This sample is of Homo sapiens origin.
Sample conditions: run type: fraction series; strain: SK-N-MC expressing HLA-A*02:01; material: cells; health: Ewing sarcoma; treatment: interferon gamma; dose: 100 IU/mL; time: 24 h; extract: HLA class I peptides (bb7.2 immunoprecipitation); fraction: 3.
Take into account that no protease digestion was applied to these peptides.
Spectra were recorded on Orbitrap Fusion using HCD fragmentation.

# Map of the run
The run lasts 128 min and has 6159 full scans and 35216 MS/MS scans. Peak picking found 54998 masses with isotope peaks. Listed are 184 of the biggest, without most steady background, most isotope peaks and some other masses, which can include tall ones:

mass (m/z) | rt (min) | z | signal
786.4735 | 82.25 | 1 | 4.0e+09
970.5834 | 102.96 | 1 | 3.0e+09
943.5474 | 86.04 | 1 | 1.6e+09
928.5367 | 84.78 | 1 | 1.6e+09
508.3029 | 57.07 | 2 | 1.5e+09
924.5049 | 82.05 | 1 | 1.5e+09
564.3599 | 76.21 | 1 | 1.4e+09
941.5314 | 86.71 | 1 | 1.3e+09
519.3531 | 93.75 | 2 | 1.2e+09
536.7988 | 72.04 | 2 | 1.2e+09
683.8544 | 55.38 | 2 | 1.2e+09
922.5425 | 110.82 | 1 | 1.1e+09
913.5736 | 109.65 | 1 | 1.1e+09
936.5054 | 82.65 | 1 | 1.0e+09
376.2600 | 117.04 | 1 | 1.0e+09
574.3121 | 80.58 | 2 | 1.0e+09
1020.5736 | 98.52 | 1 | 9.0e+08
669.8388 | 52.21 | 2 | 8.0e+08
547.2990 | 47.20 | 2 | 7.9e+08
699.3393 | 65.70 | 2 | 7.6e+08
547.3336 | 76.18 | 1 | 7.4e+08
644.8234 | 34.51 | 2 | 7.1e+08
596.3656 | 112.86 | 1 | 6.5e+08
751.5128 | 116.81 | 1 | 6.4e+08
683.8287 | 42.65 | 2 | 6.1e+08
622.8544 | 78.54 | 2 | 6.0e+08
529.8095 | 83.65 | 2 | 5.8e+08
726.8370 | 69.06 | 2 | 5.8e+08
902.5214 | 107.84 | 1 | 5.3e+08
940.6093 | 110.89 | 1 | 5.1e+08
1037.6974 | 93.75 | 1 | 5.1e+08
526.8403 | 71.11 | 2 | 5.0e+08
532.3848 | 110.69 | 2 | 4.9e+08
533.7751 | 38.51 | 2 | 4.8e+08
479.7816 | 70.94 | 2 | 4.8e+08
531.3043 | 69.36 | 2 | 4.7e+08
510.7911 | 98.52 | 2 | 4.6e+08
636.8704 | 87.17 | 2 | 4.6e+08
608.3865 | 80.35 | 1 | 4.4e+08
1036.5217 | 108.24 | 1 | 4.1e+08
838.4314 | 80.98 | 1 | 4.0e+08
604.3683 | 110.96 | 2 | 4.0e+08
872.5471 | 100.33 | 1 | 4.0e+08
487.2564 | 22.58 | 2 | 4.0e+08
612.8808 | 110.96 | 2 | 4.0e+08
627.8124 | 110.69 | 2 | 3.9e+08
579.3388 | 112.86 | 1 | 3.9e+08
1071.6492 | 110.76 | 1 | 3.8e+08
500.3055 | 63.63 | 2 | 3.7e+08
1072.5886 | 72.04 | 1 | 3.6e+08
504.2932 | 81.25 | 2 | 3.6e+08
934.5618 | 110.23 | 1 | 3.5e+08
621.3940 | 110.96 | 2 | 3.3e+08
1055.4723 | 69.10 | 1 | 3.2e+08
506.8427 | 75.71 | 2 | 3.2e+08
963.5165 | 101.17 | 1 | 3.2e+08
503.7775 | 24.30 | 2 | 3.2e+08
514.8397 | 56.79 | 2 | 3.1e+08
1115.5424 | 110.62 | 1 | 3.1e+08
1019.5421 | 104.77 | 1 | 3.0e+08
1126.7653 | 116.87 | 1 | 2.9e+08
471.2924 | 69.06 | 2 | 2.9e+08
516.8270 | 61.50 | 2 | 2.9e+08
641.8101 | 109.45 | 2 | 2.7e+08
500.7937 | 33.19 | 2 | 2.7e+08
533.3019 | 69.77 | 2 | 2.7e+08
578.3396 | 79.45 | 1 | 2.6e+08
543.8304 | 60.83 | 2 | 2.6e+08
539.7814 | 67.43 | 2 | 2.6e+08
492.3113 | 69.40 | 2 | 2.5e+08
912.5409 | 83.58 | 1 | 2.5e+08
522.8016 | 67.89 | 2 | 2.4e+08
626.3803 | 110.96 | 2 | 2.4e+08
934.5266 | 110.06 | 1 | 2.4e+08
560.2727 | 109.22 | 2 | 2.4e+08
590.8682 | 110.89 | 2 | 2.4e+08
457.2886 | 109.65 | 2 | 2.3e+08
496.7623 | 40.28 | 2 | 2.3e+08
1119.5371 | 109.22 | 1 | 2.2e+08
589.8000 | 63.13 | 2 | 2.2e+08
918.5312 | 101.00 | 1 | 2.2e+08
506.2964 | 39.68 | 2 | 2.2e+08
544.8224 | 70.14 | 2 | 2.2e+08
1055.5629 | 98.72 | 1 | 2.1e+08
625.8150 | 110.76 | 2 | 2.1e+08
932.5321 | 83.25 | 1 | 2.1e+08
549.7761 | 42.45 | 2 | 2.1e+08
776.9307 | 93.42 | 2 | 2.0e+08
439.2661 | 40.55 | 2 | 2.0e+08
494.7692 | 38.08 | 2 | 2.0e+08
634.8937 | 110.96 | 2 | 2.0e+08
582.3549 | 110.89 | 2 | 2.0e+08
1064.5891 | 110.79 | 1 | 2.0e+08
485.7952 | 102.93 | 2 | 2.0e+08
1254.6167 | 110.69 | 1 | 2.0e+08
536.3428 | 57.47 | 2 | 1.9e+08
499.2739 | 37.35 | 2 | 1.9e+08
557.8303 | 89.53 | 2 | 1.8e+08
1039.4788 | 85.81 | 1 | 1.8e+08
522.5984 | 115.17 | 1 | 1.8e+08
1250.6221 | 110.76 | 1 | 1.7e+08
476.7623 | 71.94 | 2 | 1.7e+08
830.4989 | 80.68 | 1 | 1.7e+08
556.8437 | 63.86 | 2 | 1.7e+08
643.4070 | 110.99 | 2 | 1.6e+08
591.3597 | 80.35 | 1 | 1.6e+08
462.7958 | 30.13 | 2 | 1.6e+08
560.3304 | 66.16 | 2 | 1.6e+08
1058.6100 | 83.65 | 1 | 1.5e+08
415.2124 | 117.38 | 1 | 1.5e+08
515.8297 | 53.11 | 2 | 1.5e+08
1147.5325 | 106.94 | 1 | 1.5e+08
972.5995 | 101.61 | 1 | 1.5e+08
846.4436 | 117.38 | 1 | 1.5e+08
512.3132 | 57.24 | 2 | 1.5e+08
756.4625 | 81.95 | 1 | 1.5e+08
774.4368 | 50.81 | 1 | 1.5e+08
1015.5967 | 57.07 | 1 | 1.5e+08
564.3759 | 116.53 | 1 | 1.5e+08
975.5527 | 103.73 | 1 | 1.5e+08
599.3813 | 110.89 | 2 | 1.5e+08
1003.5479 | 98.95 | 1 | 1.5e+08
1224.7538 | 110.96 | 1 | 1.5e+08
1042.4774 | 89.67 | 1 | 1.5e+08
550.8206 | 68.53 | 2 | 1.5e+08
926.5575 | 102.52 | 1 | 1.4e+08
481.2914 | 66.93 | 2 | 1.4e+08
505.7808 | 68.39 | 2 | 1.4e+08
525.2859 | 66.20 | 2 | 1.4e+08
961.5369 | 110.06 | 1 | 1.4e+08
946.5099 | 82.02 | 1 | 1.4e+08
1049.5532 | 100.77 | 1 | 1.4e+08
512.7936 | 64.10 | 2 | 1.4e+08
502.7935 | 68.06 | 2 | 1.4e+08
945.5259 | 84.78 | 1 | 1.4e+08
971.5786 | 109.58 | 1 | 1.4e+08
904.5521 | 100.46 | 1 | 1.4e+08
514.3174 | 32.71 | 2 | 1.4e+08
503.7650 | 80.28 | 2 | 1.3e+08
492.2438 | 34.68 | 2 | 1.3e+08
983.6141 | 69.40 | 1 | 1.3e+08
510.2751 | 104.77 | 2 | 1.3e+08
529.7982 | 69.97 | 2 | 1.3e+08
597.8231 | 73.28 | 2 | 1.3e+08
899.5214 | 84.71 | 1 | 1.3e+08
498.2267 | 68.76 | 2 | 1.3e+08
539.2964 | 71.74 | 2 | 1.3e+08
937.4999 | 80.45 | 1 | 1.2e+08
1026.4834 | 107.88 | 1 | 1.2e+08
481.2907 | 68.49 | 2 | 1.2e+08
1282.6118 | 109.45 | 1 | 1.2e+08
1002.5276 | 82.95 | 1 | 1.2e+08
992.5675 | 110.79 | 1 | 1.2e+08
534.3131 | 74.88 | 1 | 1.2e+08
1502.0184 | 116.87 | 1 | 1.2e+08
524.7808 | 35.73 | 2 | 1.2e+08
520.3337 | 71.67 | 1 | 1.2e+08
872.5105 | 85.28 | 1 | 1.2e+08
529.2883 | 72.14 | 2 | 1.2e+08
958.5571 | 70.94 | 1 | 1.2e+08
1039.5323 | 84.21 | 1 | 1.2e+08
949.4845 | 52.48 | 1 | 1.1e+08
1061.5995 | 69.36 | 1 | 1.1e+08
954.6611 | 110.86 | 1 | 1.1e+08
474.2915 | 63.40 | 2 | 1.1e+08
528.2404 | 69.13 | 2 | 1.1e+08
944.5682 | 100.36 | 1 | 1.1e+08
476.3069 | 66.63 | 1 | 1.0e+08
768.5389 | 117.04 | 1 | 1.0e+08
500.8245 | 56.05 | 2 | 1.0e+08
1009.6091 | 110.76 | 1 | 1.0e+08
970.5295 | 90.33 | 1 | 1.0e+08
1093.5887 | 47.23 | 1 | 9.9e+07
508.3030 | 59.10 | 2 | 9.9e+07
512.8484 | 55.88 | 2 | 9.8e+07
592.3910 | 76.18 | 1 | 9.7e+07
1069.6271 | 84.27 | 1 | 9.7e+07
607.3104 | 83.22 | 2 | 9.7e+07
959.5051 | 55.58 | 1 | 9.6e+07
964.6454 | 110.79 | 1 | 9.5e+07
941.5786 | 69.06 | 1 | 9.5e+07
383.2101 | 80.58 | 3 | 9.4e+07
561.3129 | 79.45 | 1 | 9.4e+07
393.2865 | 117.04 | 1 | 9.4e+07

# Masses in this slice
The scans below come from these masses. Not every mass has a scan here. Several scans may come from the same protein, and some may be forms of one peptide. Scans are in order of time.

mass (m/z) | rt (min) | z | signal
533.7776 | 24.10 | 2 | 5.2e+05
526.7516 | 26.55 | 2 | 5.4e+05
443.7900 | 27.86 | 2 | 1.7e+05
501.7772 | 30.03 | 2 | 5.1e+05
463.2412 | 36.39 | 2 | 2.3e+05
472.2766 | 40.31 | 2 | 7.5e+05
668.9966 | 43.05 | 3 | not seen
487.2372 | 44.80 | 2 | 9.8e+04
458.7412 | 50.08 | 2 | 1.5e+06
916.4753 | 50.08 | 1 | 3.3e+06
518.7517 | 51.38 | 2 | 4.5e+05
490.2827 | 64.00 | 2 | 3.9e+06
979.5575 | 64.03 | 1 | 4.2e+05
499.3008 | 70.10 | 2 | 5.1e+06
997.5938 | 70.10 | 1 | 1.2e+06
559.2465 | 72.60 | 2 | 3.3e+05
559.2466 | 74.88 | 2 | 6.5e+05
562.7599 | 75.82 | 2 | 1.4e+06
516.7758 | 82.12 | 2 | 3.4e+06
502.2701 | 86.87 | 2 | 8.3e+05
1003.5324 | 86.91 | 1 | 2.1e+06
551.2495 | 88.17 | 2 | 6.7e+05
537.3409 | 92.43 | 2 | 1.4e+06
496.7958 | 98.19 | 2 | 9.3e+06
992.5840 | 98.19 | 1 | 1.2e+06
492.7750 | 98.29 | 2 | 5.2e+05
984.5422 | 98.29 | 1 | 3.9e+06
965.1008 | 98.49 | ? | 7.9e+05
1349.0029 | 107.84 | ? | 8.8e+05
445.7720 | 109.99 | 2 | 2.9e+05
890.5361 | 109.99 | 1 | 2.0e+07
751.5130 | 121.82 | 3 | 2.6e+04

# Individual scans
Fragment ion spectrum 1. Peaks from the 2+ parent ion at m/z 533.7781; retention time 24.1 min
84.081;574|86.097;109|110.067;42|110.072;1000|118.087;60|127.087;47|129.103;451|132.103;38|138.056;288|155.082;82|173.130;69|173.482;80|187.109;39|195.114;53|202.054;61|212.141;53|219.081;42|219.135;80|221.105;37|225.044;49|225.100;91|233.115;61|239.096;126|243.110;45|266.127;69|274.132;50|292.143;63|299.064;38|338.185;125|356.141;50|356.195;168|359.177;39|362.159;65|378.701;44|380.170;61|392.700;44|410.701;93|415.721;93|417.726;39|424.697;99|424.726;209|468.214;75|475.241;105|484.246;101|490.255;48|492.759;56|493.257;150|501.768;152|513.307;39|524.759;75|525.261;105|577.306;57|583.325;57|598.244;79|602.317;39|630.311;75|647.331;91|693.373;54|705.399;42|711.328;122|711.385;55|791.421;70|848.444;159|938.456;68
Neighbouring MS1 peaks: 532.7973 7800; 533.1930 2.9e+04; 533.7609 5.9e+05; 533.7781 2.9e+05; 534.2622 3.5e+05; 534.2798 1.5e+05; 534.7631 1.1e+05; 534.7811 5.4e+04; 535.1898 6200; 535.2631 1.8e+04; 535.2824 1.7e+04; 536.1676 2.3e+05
Peak annotations: 84.081 [immonium K-NH3], 86.097 [immonium L/I], 118.087 [y1], 212.141 [b2-CH4SO], 233.115 [y2], 359.177 [b3-H2O], 362.159 [y3], 417.726 [b7²⁺], 475.241 [b8²⁺], 490.255 [y4], 513.307 [b5-CH4SO], 525.261 [precursor-NH3²⁺], 577.306 [b5], 705.399 [b6], 791.421 [y7], 938.456 [y8]
Matches:
- KM[Oxidation]TSLKEDV (probable)
Protein: BRCA1-associated protein (BRAP, Q7Z569)

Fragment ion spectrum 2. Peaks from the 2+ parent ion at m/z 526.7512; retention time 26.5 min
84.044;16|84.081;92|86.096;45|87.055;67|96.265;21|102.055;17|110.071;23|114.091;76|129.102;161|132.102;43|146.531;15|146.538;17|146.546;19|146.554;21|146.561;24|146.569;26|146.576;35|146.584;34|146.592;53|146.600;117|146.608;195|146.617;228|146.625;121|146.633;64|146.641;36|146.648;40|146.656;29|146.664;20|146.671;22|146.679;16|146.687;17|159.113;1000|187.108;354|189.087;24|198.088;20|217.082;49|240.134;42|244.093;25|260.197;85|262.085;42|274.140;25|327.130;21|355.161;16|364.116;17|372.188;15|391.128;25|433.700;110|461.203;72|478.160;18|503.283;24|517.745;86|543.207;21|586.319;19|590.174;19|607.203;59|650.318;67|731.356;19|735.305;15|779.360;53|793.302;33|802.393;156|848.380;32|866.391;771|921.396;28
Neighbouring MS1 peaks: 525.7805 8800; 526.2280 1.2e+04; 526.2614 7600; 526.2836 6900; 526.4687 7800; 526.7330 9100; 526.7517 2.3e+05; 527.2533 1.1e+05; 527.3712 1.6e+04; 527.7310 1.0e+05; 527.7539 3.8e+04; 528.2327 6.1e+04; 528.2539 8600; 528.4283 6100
Peak annotations: 84.044 [immonium E-H2O], 84.081 [immonium K-NH3], 86.096 [immonium L/I], 87.055 [immonium N], 102.055 [immonium E], 114.091 [y1-H2O], 132.102 [y1], 159.113 [a2], 187.108 [b2], 189.087 [int. SE-CO], 217.082 [int. SE], 244.093 [int. NE], 260.197 [y2], 262.085 [int. M[Oxidation]N], 274.140 [b3], 364.116 [int. SEM[Oxidation]], 372.188 [int. NEK], 391.128 [int. EM[Oxidation]N], 433.700 [y7²⁺], 461.203 [b8²⁺], 478.160 [int. SEM[Oxidation]N], 503.283 [y4], 517.745 [precursor-H2O²⁺], 586.319 [y5-CH4SO], 650.318 [y5], 779.360 [y6], 793.302 [b7], 802.393 [y7-CH4SO], 848.380 [y7-H2O], 866.391 [y7], 921.396 [b8]
Matches:
- SVSEM[Oxidation]NEKL (secure)
Protein: DNA damage-induced apoptosis suppressor protein (DDIAS, Q8IXT1)

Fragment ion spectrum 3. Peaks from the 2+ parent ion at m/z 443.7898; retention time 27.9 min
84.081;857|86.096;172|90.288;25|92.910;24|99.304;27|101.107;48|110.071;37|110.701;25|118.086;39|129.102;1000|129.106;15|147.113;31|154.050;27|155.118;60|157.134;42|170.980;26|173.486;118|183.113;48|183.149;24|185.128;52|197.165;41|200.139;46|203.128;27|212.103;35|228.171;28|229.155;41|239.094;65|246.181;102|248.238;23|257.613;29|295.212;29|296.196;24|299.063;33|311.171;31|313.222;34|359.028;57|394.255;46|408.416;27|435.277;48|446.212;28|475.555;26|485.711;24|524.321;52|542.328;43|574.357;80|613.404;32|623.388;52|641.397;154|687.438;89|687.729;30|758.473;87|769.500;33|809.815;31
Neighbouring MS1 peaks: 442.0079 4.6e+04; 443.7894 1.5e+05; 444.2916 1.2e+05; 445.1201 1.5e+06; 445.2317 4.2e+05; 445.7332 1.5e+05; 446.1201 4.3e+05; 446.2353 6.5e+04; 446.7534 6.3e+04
Peak annotations: 84.081 [immonium K-NH3], 86.096 [immonium L/I], 101.107 [a1], 118.086 [y1], 183.113 [b2-NH3], 200.139 [b2], 228.171 [y2-H2O], 229.155 [y2-NH3], 246.181 [y2], 295.212 [b3-H2O], 296.196 [b3-NH3], 313.222 [b3], 435.277 [precursor-NH3²⁺], 524.321 [b6-H2O], 542.328 [b6], 574.357 [y6], 613.404 [a7], 623.388 [b7-H2O], 641.397 [b7], 687.438 [y7], 758.473 [y8], 769.500 [b8]
Matches:
- KAIAGTVKV (secure)
Protein: Protein phosphatase 1 regulatory subunit 3B (PPP1R3B, Q86XI6)

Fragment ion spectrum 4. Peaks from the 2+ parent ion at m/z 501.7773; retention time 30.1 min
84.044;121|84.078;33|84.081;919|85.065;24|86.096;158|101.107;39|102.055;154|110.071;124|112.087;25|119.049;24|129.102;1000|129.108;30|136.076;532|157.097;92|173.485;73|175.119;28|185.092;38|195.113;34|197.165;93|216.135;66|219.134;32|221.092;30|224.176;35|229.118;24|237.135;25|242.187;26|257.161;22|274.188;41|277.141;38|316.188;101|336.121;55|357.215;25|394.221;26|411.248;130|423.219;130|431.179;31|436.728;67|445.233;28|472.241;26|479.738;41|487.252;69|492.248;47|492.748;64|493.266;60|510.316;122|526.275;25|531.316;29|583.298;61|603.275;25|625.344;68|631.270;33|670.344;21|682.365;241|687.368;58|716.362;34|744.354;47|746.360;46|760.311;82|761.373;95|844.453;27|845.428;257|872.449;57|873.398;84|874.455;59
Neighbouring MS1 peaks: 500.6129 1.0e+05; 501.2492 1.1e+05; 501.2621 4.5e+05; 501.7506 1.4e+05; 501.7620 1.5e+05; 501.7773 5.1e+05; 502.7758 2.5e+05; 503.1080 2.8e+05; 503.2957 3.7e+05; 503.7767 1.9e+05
Peak annotations: 84.081 [immonium K-NH3], 86.096 [immonium L/I], 101.107 [a1], 219.134 [y2], 224.176 [b2-H2O], 242.187 [b2], 316.188 [y3], 357.215 [b3], 472.241 [b4], 493.266 [precursor-NH3²⁺], 531.316 [y5], 670.344 [b6-NH3], 687.368 [b6], 761.373 [y7], 874.455 [y8]
Matches:
- KLDDSKPSL (probable)
Protein: Runt-related transcription factor 2 (RUNX2, Q13950)
Apparently also in the isolation window: GVYGDVHRV/2 at m/z 501.26, with 157.097 [b2], 274.188 [y2], 411.248 [y3], 510.316 [y4], 625.344 [y5], 682.365 [y6], 845.428 [y7]

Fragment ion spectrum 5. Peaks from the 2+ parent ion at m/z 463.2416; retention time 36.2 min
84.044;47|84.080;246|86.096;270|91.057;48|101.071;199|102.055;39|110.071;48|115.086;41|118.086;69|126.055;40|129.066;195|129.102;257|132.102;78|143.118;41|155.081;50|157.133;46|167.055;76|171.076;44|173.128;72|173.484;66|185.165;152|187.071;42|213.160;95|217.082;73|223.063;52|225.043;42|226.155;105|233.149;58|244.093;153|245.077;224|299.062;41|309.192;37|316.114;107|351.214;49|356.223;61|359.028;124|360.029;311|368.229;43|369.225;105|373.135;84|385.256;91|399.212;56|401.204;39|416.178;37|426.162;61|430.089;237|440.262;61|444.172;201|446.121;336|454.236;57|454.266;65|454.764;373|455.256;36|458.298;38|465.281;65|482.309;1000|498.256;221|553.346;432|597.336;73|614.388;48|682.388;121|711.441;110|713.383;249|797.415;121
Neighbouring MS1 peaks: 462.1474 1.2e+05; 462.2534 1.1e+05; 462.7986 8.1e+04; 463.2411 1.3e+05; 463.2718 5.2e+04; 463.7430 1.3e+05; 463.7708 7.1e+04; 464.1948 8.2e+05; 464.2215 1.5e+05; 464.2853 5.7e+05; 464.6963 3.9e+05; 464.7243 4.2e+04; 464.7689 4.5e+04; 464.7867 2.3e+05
Peak annotations: 84.044 [immonium E-H2O], 86.096 [immonium L/I], 101.071 [a2], 102.055 [immonium E], 129.066 [b2], 132.102 [y1], 187.071 [int. AD], 217.082 [int. DE-CO], 244.093 [b3], 245.077 [int. DE], 316.114 [int. ADE], 351.214 [int. PPR], 368.229 [y3-NH3], 373.135 [b4], 385.256 [y3], 399.212 [y7²⁺], 416.178 [a5], 426.162 [b5-H2O], 444.172 [b5], 454.236 [precursor-H2O²⁺], 465.281 [y4-NH3], 482.309 [y4], 553.346 [y5], 682.388 [y6], 797.415 [y7]
Matches:
- GADEAPPRL (secure)
Protein: GPI ethanolamine phosphate transferase 3, catalytic subunit (PIGO, Q8TEQ8)

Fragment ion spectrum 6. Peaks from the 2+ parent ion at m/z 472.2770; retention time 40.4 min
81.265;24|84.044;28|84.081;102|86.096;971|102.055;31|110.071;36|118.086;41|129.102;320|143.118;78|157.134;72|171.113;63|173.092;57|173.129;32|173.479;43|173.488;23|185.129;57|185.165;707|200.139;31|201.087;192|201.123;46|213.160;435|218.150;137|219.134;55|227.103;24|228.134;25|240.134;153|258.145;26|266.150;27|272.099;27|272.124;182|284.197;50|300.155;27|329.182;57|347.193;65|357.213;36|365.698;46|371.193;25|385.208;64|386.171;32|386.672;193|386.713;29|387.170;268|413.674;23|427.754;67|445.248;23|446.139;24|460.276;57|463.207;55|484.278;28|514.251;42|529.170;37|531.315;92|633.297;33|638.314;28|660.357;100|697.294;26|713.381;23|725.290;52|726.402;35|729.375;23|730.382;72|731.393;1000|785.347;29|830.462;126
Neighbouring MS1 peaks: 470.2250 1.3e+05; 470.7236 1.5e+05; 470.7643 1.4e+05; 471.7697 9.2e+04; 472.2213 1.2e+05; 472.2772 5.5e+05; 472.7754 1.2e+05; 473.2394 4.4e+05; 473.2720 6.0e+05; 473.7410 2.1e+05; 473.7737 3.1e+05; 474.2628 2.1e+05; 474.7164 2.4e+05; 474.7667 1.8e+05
Peak annotations: 84.044 [immonium E-H2O], 84.081 [immonium K-NH3], 86.096 [immonium L/I], 102.055 [immonium E], 143.118 [int. VA-CO], 157.134 [int. AI-CO], 171.113 [int. VA], 173.092 [int. AE-CO], 185.129 [int. AI], 185.165 [a2], 200.139 [y2-H2O], 201.087 [int. AE], 201.123 [y2-NH3], 213.160 [b2], 218.150 [y2], 240.134 [int. EK-H2O], 258.145 [int. EK], 272.124 [int. AEA], 284.197 [b3], 300.155 [int. VAE], 329.182 [y3-H2O], 347.193 [y3], 371.193 [int. VAEA], 385.208 [int. AEAI], 427.754 [b8²⁺], 460.276 [y4], 484.278 [b5], 531.315 [y5], 660.357 [y6], 713.381 [y7-H2O], 726.402 [b7], 731.393 [y7], 830.462 [y8]
Matches:
- IVAEAIEKA (secure)
Protein: A-kinase anchor protein 11 (AKAP11, Q9UKA4)

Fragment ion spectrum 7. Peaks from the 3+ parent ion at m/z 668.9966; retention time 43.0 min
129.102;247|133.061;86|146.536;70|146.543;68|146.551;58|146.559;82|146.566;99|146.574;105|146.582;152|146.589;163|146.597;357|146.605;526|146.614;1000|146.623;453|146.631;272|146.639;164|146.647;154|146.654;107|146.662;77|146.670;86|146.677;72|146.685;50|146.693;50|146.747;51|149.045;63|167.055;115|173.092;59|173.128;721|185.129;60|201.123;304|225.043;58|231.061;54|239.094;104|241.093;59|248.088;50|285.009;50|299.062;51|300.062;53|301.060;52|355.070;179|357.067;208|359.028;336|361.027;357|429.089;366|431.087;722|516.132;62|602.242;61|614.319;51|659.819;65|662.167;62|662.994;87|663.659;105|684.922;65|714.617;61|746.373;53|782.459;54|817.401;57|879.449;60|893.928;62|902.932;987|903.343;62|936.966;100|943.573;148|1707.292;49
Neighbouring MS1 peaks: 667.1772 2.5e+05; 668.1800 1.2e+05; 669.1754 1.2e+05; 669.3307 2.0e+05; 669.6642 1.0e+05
Peak annotations: -
Matches: no peptide assigned

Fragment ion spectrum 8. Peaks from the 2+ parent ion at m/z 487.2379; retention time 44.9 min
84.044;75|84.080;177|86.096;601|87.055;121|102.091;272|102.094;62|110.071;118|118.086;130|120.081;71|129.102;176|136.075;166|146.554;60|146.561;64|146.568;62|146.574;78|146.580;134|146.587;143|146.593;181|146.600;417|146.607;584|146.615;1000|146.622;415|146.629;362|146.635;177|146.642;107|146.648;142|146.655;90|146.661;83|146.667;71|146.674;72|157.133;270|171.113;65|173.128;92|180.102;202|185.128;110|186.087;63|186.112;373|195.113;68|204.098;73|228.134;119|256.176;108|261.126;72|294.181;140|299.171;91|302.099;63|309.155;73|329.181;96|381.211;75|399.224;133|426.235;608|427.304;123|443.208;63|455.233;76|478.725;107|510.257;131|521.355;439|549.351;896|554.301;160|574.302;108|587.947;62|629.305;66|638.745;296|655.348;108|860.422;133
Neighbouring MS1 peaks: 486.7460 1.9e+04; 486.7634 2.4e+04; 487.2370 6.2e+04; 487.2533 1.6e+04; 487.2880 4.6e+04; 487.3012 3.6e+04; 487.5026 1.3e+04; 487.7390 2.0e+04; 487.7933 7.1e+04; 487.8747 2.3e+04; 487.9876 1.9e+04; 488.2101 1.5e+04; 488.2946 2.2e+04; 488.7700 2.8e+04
Peak annotations: 86.096 [immonium L/I], 87.055 [immonium N], 186.087 [y2-H2O], 204.098 [y2], 261.126 [b2], 294.181 [b3-CH4SO], 302.099 [y3-NH3], 455.233 [b4], 478.725 [precursor-NH3²⁺], 554.301 [b5], 655.348 [b6]
Matches:
- LM[Oxidation]PPVTDNA (favoured)
Protein: Dynein axonemal assembly factor 4 (DNAAF4, Q8WXU2), if the peptide is right

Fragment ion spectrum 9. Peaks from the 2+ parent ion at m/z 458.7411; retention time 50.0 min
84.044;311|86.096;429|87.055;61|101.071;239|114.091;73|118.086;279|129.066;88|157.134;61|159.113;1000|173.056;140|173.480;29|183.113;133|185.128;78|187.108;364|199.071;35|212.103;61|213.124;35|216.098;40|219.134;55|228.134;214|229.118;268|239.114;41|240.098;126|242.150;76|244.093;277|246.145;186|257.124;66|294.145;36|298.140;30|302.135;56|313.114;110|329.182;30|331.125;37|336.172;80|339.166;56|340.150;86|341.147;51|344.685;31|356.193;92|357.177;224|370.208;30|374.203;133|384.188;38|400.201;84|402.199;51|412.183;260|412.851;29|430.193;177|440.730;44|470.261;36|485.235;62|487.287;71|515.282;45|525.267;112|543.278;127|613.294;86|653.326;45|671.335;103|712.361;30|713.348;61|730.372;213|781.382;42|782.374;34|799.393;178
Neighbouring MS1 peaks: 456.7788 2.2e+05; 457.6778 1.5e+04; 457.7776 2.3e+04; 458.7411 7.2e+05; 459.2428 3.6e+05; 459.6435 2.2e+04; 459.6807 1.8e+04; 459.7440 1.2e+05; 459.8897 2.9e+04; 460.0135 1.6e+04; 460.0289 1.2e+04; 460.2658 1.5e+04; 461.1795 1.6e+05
Peak annotations: 84.044 [immonium Q-NH3], 86.096 [immonium L/I], 101.071 [immonium Q], 118.086 [y1], 129.066 [int. GA], 157.134 [int. AI-CO], 159.113 [a2], 173.056 [int. DG], 185.128 [int. AI], 187.108 [b2], 228.134 [y2-H2O], 229.118 [y2-NH3], 242.150 [int. IQ], 244.093 [int. DGA], 246.145 [y2], 257.124 [int. QQ], 302.135 [b3], 341.147 [b4-H2O], 356.193 [y3-H2O], 357.177 [y3-NH3], 370.208 [int. IQQ], 374.203 [y3], 402.199 [a5], 412.183 [b5-H2O], 430.193 [b5], 470.261 [y4-NH3], 487.287 [y4], 515.282 [a6], 525.267 [b6-H2O], 543.278 [b6], 653.326 [b7-H2O], 671.335 [b7], 712.361 [y7-H2O], 713.348 [y7-NH3], 730.372 [y7], 781.382 [b8-H2O], 782.374 [b8-NH3], 799.393 [b8]
Matches:
- SVDGAIQQV (secure)
Protein: GA-binding protein subunit beta-1 (GABPB1, Q06547)

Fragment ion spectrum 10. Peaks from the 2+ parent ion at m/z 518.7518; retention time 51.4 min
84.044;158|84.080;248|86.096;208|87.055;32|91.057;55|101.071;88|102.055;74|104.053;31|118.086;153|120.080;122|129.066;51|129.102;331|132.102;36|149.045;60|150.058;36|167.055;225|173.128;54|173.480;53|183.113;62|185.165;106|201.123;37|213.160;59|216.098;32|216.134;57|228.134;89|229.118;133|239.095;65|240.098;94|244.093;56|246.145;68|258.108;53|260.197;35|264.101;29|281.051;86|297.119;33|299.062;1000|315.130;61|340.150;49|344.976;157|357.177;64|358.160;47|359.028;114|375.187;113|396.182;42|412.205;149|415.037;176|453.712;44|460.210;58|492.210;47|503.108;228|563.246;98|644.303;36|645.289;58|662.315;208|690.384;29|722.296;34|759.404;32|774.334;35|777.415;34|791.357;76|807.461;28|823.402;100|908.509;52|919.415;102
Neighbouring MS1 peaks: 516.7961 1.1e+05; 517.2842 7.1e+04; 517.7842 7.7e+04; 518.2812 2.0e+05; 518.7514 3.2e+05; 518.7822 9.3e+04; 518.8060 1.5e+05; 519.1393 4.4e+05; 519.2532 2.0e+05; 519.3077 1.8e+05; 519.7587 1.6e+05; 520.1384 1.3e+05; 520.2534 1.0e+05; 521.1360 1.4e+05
Peak annotations: 84.044 [immonium E-H2O], 87.055 [immonium N], 101.071 [immonium Q], 102.055 [immonium E], 118.086 [y1], 120.080 [immonium F], 228.134 [y2-H2O], 229.118 [y2-NH3], 246.145 [y2], 297.119 [int. NEA-H2O], 315.130 [int. NEA], 357.177 [y3-H2O], 358.160 [y3-NH3], 375.187 [y3], 492.210 [b4], 563.246 [b5], 644.303 [b6-H2O], 645.289 [b6-NH3], 662.315 [b6], 774.334 [b7-NH3], 791.357 [b7], 919.415 [b8]
Matches:
- FTNEAVEQV (secure)
Protein: Protein transport protein Sec16A (SEC16A, O15027)

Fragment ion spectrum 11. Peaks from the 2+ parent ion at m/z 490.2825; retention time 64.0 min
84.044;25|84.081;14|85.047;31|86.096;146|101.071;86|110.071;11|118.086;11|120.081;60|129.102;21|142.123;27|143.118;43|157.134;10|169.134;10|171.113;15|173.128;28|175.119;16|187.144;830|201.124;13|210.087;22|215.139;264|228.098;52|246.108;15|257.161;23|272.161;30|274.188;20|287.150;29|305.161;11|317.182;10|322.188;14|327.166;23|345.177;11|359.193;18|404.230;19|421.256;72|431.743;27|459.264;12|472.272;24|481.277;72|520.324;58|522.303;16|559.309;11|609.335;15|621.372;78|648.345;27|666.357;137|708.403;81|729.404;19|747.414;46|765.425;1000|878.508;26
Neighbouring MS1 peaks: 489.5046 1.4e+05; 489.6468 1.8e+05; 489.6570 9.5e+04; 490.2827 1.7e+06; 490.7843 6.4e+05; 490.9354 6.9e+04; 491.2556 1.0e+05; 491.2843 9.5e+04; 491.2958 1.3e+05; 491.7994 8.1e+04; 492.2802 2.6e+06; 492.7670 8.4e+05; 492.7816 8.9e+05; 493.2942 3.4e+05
Peak annotations: 86.096 [immonium L/I], 118.086 [y1], 120.081 [immonium F], 143.118 [int. LG-CO], 171.113 [int. LG], 173.128 [int. TV-CO], 187.144 [a2], 201.124 [int. TV], 215.139 [b2], 228.098 [int. GST-H2O], 246.108 [int. GST], 257.161 [y2-NH3], 272.161 [b3], 274.188 [y2], 345.177 [int. GSTV], 359.193 [b4], 404.230 [y3-NH3], 421.256 [y3], 431.743 [b8²⁺], 481.277 [precursor-H2O²⁺], 520.324 [y4], 559.309 [b6], 621.372 [y5], 708.403 [y6], 747.414 [y7-H2O], 765.425 [y7], 878.508 [y8]
Matches:
- TLGSTVFRV (secure)
Protein: A-kinase anchor protein 11 (AKAP11, Q9UKA4)

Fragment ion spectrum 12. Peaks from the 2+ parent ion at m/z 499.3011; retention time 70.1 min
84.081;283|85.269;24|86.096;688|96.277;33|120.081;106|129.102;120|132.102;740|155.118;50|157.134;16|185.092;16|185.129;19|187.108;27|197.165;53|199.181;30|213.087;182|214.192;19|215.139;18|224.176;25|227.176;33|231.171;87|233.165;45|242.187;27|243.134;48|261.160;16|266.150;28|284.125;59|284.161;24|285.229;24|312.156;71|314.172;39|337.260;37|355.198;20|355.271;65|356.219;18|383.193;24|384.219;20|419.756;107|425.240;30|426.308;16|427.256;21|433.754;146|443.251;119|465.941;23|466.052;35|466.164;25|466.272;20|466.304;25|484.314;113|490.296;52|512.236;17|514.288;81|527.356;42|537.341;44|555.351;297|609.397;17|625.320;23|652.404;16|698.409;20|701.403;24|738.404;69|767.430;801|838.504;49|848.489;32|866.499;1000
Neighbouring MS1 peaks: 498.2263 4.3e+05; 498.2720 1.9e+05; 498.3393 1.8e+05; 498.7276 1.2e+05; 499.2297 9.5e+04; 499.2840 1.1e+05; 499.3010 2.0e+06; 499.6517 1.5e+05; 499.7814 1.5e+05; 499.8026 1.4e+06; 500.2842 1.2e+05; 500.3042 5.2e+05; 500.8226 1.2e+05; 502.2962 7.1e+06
Peak annotations: 84.081 [immonium K-NH3], 86.096 [immonium L/I], 132.102 [y1], 185.092 [int. PD-CO], 199.181 [int. LL-CO], 213.087 [int. PD], 214.192 [a2], 215.139 [int. LE-CO], 224.176 [b2-H2O], 227.176 [int. LL], 231.171 [y2], 242.187 [b2], 243.134 [int. LE], 284.125 [int. APD], 312.156 [int. PDV], 314.172 [int. LEA], 337.260 [b3-H2O], 355.271 [b3], 356.219 [int. LLE], 383.193 [int. APDV], 384.219 [b7²⁺], 425.240 [y4-H2O], 427.256 [int. LLEA], 433.754 [b8²⁺], 443.251 [y4], 466.304 [b4-H2O], 484.314 [b4], 490.296 [precursor-H2O²⁺], 514.288 [y5], 527.356 [a5], 537.341 [b5-H2O], 555.351 [b5], 625.320 [y6-H2O], 652.404 [b6], 738.404 [y7-H2O], 767.430 [b7], 838.504 [a8], 848.489 [b8-H2O], 866.499 [b8]
Matches:
- KLLEAPDVL (secure)
Protein: Ribosomal protein S6 kinase delta-1 (RPS6KC1, Q96S38)

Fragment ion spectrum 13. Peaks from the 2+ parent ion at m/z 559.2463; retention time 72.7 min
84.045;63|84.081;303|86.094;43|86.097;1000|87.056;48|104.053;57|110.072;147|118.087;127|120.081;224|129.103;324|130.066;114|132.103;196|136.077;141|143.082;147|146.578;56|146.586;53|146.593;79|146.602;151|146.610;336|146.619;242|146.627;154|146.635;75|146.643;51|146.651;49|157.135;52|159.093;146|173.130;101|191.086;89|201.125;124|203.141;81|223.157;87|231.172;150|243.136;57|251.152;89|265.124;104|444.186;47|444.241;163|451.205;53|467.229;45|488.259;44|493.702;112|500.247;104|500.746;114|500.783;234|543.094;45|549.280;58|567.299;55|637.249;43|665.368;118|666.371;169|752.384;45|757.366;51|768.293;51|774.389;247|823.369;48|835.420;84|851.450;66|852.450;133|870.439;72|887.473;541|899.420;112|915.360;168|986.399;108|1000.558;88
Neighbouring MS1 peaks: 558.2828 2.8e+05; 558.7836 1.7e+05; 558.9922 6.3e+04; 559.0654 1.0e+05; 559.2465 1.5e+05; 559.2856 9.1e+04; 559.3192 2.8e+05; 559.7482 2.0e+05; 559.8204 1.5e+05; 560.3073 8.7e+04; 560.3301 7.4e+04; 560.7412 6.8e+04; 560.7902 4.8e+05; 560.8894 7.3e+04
Peak annotations: 86.097 [immonium L/I], 104.053 [immonium M], 120.081 [immonium F], 132.103 [y1], 191.086 [a2], 203.141 [y2], 493.702 [b8²⁺], 637.249 [b5], 752.384 [y6], 768.293 [b6], 835.420 [y7-CH4SO], 899.420 [y7], 915.360 [b7], 986.399 [b8]
Matches:
- SMM[Oxidation]DRMFAL (secure)
Protein: Isochorismatase domain-containing protein 1 (ISOC1, Q96CN7)
Apparently also in the isolation window: KIMDATNILV/2 at m/z 559.32, with 118.087 [y1], 231.172 [y2], 488.259 [b4], 774.389 [b7], 887.473 [b8], 1000.558 [b9]

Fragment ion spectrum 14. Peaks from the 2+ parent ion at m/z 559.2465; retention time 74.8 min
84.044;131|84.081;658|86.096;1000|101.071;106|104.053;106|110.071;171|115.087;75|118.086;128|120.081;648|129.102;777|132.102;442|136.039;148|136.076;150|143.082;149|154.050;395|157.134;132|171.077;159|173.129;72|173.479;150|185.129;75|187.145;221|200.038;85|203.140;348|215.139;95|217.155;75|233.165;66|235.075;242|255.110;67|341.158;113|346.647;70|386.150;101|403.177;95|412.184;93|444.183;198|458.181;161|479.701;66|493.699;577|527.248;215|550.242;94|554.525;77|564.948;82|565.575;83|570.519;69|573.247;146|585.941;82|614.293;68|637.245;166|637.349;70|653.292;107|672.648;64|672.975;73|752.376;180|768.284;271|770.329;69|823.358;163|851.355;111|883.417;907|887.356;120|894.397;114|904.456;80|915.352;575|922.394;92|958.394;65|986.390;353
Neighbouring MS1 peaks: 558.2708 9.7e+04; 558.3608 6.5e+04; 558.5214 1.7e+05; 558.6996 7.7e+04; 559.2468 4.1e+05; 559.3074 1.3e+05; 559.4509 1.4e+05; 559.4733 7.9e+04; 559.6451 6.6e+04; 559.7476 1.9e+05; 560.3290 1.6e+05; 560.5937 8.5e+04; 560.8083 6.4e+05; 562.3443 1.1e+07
Same precursor as scan 13, but 2 min later. A modification may sit on another residue here, which would move the fragments between the two sites. Recurring here: that scan's b5, b6, b7, b8, b8²⁺, y1, y2 and y6.
Peak annotations: 86.096 [immonium L/I], 104.053 [immonium M], 120.081 [immonium F], 132.102 [y1], 171.077 [b2-CH4SO], 185.129 [y2-H2O], 203.140 [y2], 235.075 [b2], 403.177 [int. MDR], 458.181 [b7²⁺], 493.699 [b8²⁺], 527.248 [precursor-CH4SO²⁺], 550.242 [precursor-H2O²⁺], 573.247 [b5-CH4SO], 637.245 [b5], 637.349 [y5], 752.376 [y6], 768.284 [b6], 851.355 [b7-CH4SO], 883.417 [y7], 887.356 [a7], 915.352 [b7], 922.394 [b8-CH4SO], 958.394 [a8], 986.390 [b8]
Matches:
- SM[Oxidation]MDRMFAL (secure)
Protein: Isochorismatase domain-containing protein 1 (ISOC1, Q96CN7)

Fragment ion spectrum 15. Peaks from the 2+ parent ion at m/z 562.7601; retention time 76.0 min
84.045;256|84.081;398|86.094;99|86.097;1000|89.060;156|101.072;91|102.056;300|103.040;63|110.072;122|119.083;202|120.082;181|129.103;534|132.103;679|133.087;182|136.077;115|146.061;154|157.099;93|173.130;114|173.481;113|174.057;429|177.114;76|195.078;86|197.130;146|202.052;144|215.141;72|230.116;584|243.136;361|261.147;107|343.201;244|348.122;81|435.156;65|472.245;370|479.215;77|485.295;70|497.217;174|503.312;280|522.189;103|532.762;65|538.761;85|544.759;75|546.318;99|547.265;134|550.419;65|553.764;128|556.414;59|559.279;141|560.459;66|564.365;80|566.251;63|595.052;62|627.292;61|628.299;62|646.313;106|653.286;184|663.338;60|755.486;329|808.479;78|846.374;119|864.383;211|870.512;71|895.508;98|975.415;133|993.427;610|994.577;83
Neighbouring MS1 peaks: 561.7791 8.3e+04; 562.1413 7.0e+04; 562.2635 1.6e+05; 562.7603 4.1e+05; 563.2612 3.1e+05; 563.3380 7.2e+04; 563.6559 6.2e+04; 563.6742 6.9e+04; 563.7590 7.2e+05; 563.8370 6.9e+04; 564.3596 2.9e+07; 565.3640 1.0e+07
Peak annotations: 84.045 [immonium E-H2O], 86.097 [immonium L/I], 101.072 [a1], 102.056 [immonium E], 120.082 [immonium F], 132.103 [y1], 343.201 [b3], 472.245 [b4], 553.764 [precursor-H2O²⁺], 653.286 [y6], 975.415 [b9-H2O], 993.427 [b9]
Matches:
- QLTEDGDSFL (outside chance)
- M[Oxidation]GTEQLSTEL (outside chance)
Another sequence also explains some of the peaks.
Protein: NF-kappa-B inhibitor alpha (NFKBIA, P25963), if the peptide is right
Apparently also in the isolation window: GVVDPRAISVL/2 at m/z 563.34, with 157.099 [b2], 755.486 [y7], 808.479 [b8], 870.512 [y8], 895.508 [b9], 994.577 [b10]

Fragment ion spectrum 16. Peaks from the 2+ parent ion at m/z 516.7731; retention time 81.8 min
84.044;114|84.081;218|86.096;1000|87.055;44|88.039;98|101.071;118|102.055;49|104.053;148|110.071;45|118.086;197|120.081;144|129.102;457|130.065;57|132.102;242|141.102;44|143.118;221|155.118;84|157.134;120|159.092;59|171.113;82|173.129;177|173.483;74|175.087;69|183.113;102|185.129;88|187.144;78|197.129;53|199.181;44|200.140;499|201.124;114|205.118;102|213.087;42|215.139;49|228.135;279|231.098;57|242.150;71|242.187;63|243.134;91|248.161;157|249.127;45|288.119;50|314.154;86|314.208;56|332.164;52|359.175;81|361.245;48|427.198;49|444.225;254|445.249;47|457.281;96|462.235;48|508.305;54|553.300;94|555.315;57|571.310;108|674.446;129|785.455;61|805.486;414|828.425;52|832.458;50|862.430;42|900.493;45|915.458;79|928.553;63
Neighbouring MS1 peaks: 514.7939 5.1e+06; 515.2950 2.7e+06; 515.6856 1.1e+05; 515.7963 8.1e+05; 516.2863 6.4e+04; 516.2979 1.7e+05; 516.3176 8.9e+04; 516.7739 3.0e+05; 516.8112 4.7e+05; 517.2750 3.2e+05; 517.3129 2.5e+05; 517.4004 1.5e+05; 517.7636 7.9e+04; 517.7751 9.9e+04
Peak annotations: 84.044 [immonium E-H2O], 86.096 [immonium L/I], 101.071 [immonium Q], 102.055 [immonium E], 118.086 [y1], 157.134 [a2], 159.092 [immonium W], 185.129 [b2], 205.118 [y2], 828.425 [b7], 915.458 [b8]
Matches:
- ALVQWTESV (uncertain)
Protein: Probable phospholipid-transporting ATPase IIB (ATP9B, O43861) (or a close relative), if the peptide is right
Apparently also in the isolation window: NLMSIIIKT/2 at m/z 516.81, with 228.135 [b2], 248.161 [y2], 359.175 [b3], 361.245 [y3], 674.446 [y6], 785.455 [b7], 805.486 [y7]

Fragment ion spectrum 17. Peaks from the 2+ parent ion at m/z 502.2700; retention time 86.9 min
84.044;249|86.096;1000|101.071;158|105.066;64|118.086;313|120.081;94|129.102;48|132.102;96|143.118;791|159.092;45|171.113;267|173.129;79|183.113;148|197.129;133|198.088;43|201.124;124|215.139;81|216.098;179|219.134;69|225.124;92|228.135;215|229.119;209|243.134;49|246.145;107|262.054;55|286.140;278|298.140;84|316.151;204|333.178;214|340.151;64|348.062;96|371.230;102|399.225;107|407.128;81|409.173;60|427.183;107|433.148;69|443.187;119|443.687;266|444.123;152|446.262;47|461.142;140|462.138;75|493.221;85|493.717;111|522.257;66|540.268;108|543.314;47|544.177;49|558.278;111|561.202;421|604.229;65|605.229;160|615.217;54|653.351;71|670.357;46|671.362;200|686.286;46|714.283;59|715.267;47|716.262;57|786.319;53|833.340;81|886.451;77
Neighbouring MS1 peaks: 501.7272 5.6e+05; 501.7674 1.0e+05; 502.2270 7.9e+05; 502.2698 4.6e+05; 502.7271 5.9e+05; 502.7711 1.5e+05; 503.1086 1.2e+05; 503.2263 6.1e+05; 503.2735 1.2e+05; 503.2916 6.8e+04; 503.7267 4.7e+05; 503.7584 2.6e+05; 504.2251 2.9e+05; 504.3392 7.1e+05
Peak annotations: 84.044 [immonium E-H2O], 86.096 [immonium L/I], 101.071 [immonium Q], 118.086 [y1], 215.139 [a2], 225.124 [b2-H2O], 228.135 [y2-H2O], 229.119 [y2-NH3], 243.134 [b2], 246.145 [y2], 316.151 [y3-NH3], 333.178 [y3], 340.151 [b3-H2O], 427.183 [b4-H2O], 446.262 [y4], 540.268 [b5-H2O], 558.278 [b5], 653.351 [b6-H2O], 671.362 [b6], 886.451 [b8]
Matches:
- ELDSLISQV (secure)
Protein: Activating signal cointegrator 1 complex subunit 2 (ASCC2, Q9H1I8)

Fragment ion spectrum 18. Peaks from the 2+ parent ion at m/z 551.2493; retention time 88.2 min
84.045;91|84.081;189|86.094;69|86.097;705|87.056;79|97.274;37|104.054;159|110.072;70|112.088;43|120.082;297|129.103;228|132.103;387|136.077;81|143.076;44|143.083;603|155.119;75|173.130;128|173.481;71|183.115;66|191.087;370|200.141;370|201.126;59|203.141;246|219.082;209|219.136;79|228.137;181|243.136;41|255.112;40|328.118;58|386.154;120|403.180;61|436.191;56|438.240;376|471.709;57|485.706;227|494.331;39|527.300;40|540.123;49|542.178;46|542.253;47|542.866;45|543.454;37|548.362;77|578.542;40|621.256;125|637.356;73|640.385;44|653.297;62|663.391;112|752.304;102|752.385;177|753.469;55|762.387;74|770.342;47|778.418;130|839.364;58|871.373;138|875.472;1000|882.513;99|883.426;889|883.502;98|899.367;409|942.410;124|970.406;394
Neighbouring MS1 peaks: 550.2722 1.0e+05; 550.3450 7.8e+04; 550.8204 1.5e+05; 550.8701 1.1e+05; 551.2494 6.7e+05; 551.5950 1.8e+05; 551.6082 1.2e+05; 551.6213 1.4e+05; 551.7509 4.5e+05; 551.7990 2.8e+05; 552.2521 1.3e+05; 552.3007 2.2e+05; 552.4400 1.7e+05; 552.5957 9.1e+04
Compared with scan 13, the neutral mass is about 15.99 Da lighter. Recurring here: scan 13's y1, y2 and y6. Moved by the same mass, divided by the ion's charge: scan 13's b5 to 621.256, b6 to 752.304, b7 to 899.367, b8 to 970.406, b8²⁺ to 485.706.
Peak annotations: 86.097 [immonium L/I], 104.054 [immonium M], 112.088 [immonium R-NH3], 120.082 [immonium F], 132.103 [y1], 191.087 [a2], 203.141 [y2], 219.082 [b2], 403.180 [int. MDR], 485.706 [b8²⁺], 542.253 [precursor-H2O²⁺], 621.256 [b5], 637.356 [y5], 752.304 [b6], 752.385 [y6], 871.373 [a7], 883.426 [y7], 899.367 [b7], 942.410 [a8], 970.406 [b8]
Matches:
- SMMDRMFAL (secure)
Protein: Isochorismatase domain-containing protein 1 (ISOC1, Q96CN7)
Apparently also in the isolation window: NLPDDFLRI/2 at m/z 551.80, with 228.137 [b2], 548.362 [y4], 663.391 [y5], 778.418 [y6], 875.472 [y7]

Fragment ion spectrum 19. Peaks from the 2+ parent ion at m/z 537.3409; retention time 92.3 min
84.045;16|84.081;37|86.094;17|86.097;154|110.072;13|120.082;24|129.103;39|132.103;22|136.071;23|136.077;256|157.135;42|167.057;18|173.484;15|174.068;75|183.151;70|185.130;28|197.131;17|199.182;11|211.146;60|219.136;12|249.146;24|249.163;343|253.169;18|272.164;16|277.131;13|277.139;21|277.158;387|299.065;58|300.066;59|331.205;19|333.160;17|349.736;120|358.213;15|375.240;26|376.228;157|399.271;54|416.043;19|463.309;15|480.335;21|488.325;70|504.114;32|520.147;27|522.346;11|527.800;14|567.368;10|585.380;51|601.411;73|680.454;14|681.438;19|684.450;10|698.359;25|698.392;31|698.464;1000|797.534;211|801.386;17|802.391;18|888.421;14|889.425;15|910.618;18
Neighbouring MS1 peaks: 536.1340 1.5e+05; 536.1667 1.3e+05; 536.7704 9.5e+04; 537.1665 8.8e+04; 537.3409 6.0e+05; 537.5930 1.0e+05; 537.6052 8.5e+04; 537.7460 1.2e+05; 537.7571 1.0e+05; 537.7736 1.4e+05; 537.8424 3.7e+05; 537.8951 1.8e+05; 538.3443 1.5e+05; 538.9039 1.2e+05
Peak annotations: 86.097 [immonium L/I], 132.103 [y1], 136.077 [immonium Y], 183.151 [int. PL-CO], 197.131 [int. VP], 211.146 [int. PL], 219.136 [y2], 249.163 [a2], 277.158 [b2], 349.736 [y6²⁺], 358.213 [b3-H2O], 375.240 [y3], 376.228 [b3], 399.271 [y7²⁺], 480.335 [int. PLLR], 488.325 [y4], 567.368 [int. PLLRS], 601.411 [y5], 680.454 [y6-H2O], 681.438 [b6-H2O], 698.464 [y6], 797.534 [y7], 910.618 [y8]
Matches:
- YLVPLLRSL (secure)
Protein: tRNA (guanosine(18)-2'-O)-methyltransferase TARBP1 (TARBP1, Q13395)

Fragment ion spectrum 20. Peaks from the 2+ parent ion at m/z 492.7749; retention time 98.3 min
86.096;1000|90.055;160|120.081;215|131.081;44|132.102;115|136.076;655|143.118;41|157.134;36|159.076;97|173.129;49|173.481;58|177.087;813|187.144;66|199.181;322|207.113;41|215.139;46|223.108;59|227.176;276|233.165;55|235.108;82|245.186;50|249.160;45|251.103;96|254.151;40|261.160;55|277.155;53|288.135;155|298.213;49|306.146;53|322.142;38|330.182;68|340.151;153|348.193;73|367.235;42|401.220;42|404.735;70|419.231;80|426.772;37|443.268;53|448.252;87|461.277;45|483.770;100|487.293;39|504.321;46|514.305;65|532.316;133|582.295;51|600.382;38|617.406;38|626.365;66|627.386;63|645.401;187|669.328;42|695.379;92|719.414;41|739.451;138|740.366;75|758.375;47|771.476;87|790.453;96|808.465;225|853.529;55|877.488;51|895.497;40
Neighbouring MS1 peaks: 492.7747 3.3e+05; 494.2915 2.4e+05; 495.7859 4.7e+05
Peak annotations: 86.096 [immonium L/I], 90.055 [y1], 120.081 [immonium F], 136.076 [immonium Y], 159.076 [y2-H2O], 177.087 [y2], 199.181 [a2], 207.113 [int. SF-CO], 223.108 [int. YS-CO], 227.176 [b2], 233.165 [int. FL-CO], 235.108 [int. SF], 249.160 [int. LY-CO], 251.103 [int. YS], 261.160 [int. FL], 277.155 [int. LY], 288.135 [int. ASF-H2O], 298.213 [b3], 306.146 [int. ASF], 322.142 [y3-H2O], 330.182 [int. SFL-H2O], 340.151 [y3], 348.193 [int. SFL], 367.235 [b4-H2O], 419.231 [int. LASF], 483.770 [precursor-H2O²⁺], 504.321 [a5], 514.305 [b5-H2O], 532.316 [b5], 582.295 [y5-H2O], 617.406 [a6], 627.386 [b6-H2O], 645.401 [b6], 669.328 [y6-H2O], 740.366 [y7-H2O], 758.375 [y7], 790.453 [b7-H2O], 808.465 [b7], 877.488 [b8-H2O], 895.497 [b8]
Matches:
- LLASFLYSA (secure)
Protein: Membrane progestin receptor gamma (PAQR5, Q9NXK6)

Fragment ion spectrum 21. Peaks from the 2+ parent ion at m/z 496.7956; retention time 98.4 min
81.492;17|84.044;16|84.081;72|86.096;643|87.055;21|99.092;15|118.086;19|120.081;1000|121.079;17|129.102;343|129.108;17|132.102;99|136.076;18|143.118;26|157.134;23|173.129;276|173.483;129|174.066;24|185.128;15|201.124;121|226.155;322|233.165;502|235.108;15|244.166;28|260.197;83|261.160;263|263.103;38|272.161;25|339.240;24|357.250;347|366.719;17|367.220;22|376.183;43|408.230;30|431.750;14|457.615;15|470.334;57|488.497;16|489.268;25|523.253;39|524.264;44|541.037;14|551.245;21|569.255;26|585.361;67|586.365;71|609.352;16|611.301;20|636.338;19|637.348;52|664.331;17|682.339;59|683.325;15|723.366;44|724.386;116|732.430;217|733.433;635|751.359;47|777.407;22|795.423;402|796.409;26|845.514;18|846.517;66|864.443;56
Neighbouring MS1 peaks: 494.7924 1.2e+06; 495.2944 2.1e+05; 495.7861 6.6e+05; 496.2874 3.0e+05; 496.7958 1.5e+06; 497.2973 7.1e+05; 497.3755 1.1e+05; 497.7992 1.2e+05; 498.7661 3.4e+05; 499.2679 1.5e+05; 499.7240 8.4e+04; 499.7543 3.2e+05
Peak annotations: 84.081 [immonium K-NH3], 86.096 [immonium L/I], 120.081 [immonium F], 132.102 [y1], 226.155 [int. PK], 233.165 [a2], 235.108 [int. FD-CO], 260.197 [y2], 261.160 [b2], 263.103 [int. FD], 339.240 [y3-H2O], 357.250 [y3], 366.719 [y6²⁺], 408.230 [b3], 470.334 [y4], 489.268 [int. LFDI], 523.253 [b4], 585.361 [y5], 636.338 [b5], 732.430 [y6], 845.514 [y7]
Matches:
- FLFDIPKI (secure)
Protein: Activating signal cointegrator 1 complex subunit 2 (ASCC2, Q9H1I8)

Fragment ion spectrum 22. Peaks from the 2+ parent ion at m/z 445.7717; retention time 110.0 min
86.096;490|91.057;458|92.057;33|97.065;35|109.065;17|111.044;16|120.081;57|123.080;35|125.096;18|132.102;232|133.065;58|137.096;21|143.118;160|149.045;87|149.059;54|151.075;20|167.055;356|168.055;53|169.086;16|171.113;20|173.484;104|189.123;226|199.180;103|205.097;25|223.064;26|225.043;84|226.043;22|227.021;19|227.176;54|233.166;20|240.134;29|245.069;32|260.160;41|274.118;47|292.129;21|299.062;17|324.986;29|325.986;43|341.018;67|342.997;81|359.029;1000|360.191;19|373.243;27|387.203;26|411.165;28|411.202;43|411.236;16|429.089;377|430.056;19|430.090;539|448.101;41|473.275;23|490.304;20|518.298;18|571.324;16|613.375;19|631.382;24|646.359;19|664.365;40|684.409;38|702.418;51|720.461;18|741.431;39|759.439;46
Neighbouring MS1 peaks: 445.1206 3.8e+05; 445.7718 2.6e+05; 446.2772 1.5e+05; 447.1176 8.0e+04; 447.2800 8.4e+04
Peak annotations: 86.096 [immonium L/I], 120.081 [immonium F], 132.102 [y1], 171.113 [y2-H2O], 189.123 [y2], 199.180 [a2], 227.176 [b2], 260.160 [y3], 274.118 [int. FGS-H2O], 292.129 [int. FGS], 373.243 [y4], 490.304 [a5], 518.298 [b5], 613.375 [b6-H2O], 631.382 [b6], 646.359 [y7-H2O], 664.365 [y7], 684.409 [b7-H2O], 702.418 [b7], 741.431 [b8-H2O], 759.439 [b8]
Matches:
- LLFGSLAGL (probable)
Protein: Transmembrane protein 14B (TMEM14B, Q9NUH8) (or a close relative)

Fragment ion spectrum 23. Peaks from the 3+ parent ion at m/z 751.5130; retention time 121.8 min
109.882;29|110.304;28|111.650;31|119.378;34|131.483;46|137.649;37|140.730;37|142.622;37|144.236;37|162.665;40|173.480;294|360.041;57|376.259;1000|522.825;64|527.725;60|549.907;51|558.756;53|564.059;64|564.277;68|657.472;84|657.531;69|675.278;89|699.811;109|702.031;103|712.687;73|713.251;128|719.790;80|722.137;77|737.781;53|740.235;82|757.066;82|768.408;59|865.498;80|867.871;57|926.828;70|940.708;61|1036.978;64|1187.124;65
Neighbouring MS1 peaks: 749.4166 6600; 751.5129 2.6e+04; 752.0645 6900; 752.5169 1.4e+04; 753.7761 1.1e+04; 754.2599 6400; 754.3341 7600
Peak annotations: -
Matches: unidentified

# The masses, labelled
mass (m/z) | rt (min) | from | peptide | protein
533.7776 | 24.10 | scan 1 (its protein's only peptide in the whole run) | KM[Oxidation]TSLKEDV | BRAP (rests on one peptide)
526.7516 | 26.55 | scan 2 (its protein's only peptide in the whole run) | SVSEM[Oxidation]NEKL | DDIAS (rests on one peptide)
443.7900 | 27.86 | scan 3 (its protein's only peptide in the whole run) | KAIAGTVKV | PPP1R3B (rests on one peptide)
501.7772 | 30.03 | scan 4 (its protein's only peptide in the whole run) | KLDDSKPSL | RUNX2 (rests on one peptide)
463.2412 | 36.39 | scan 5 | GADEAPPRL | PIGO
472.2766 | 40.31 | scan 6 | IVAEAIEKA | AKAP11
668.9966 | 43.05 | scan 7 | unlabelled | -
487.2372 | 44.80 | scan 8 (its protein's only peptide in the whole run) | LM[Oxidation]PPVTDNA (uncertain) | DNAAF4, if the peptide is right (rests on one peptide)
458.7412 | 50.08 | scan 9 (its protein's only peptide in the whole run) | SVDGAIQQV | GABPB1 (rests on one peptide)
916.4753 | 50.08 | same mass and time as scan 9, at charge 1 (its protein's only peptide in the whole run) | SVDGAIQQV | GABPB1 (rests on one peptide)
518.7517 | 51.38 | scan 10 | FTNEAVEQV | SEC16A
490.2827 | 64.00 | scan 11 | TLGSTVFRV | AKAP11
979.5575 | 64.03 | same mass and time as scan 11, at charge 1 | TLGSTVFRV | AKAP11
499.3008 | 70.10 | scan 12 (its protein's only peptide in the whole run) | KLLEAPDVL | RPS6KC1 (rests on one peptide)
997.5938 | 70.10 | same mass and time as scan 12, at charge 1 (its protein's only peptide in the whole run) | KLLEAPDVL | RPS6KC1 (rests on one peptide)
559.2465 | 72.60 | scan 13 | SMM[Oxidation]DRMFAL | ISOC1
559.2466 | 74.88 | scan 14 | SM[Oxidation]MDRMFAL | ISOC1
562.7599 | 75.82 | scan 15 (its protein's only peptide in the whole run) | QLTEDGDSFL (only a guess) | NFKBIA, if the peptide is right (rests on one peptide)
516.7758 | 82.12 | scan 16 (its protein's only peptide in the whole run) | ALVQWTESV (uncertain) | ATP9B (or a close relative), if the peptide is right (rests on one peptide)
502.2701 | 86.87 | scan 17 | ELDSLISQV | ASCC2
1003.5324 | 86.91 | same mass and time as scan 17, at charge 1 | ELDSLISQV | ASCC2
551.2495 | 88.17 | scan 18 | SMMDRMFAL | ISOC1
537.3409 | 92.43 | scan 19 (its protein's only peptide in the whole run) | YLVPLLRSL | TARBP1 (rests on one peptide)
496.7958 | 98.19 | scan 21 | FLFDIPKI | ASCC2
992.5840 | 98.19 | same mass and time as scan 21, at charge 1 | FLFDIPKI | ASCC2
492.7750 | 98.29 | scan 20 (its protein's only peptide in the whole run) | LLASFLYSA | PAQR5 (rests on one peptide)
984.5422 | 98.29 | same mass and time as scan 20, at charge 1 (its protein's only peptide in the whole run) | LLASFLYSA | PAQR5 (rests on one peptide)
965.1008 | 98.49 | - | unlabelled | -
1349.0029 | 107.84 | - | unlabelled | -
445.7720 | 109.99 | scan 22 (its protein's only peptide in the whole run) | LLFGSLAGL | TMEM14B (or a close relative) (rests on one peptide)
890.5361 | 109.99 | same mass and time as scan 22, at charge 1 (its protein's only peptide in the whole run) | LLFGSLAGL | TMEM14B (or a close relative) (rests on one peptide)
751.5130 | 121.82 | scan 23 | unlabelled | -

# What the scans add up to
- Scans 6 and 11: 2 peptides of A-kinase anchor protein 11 (AKAP11, Q9UKA4). These scans cover residues 1555-1563 and 1654-1662 of its 1901 residues.
- Scans 17 and 21: 2 peptides of Activating signal cointegrator 1 complex subunit 2 (ASCC2, Q9H1I8). These scans cover residues 154-161 and 467-475 of its 757 residues.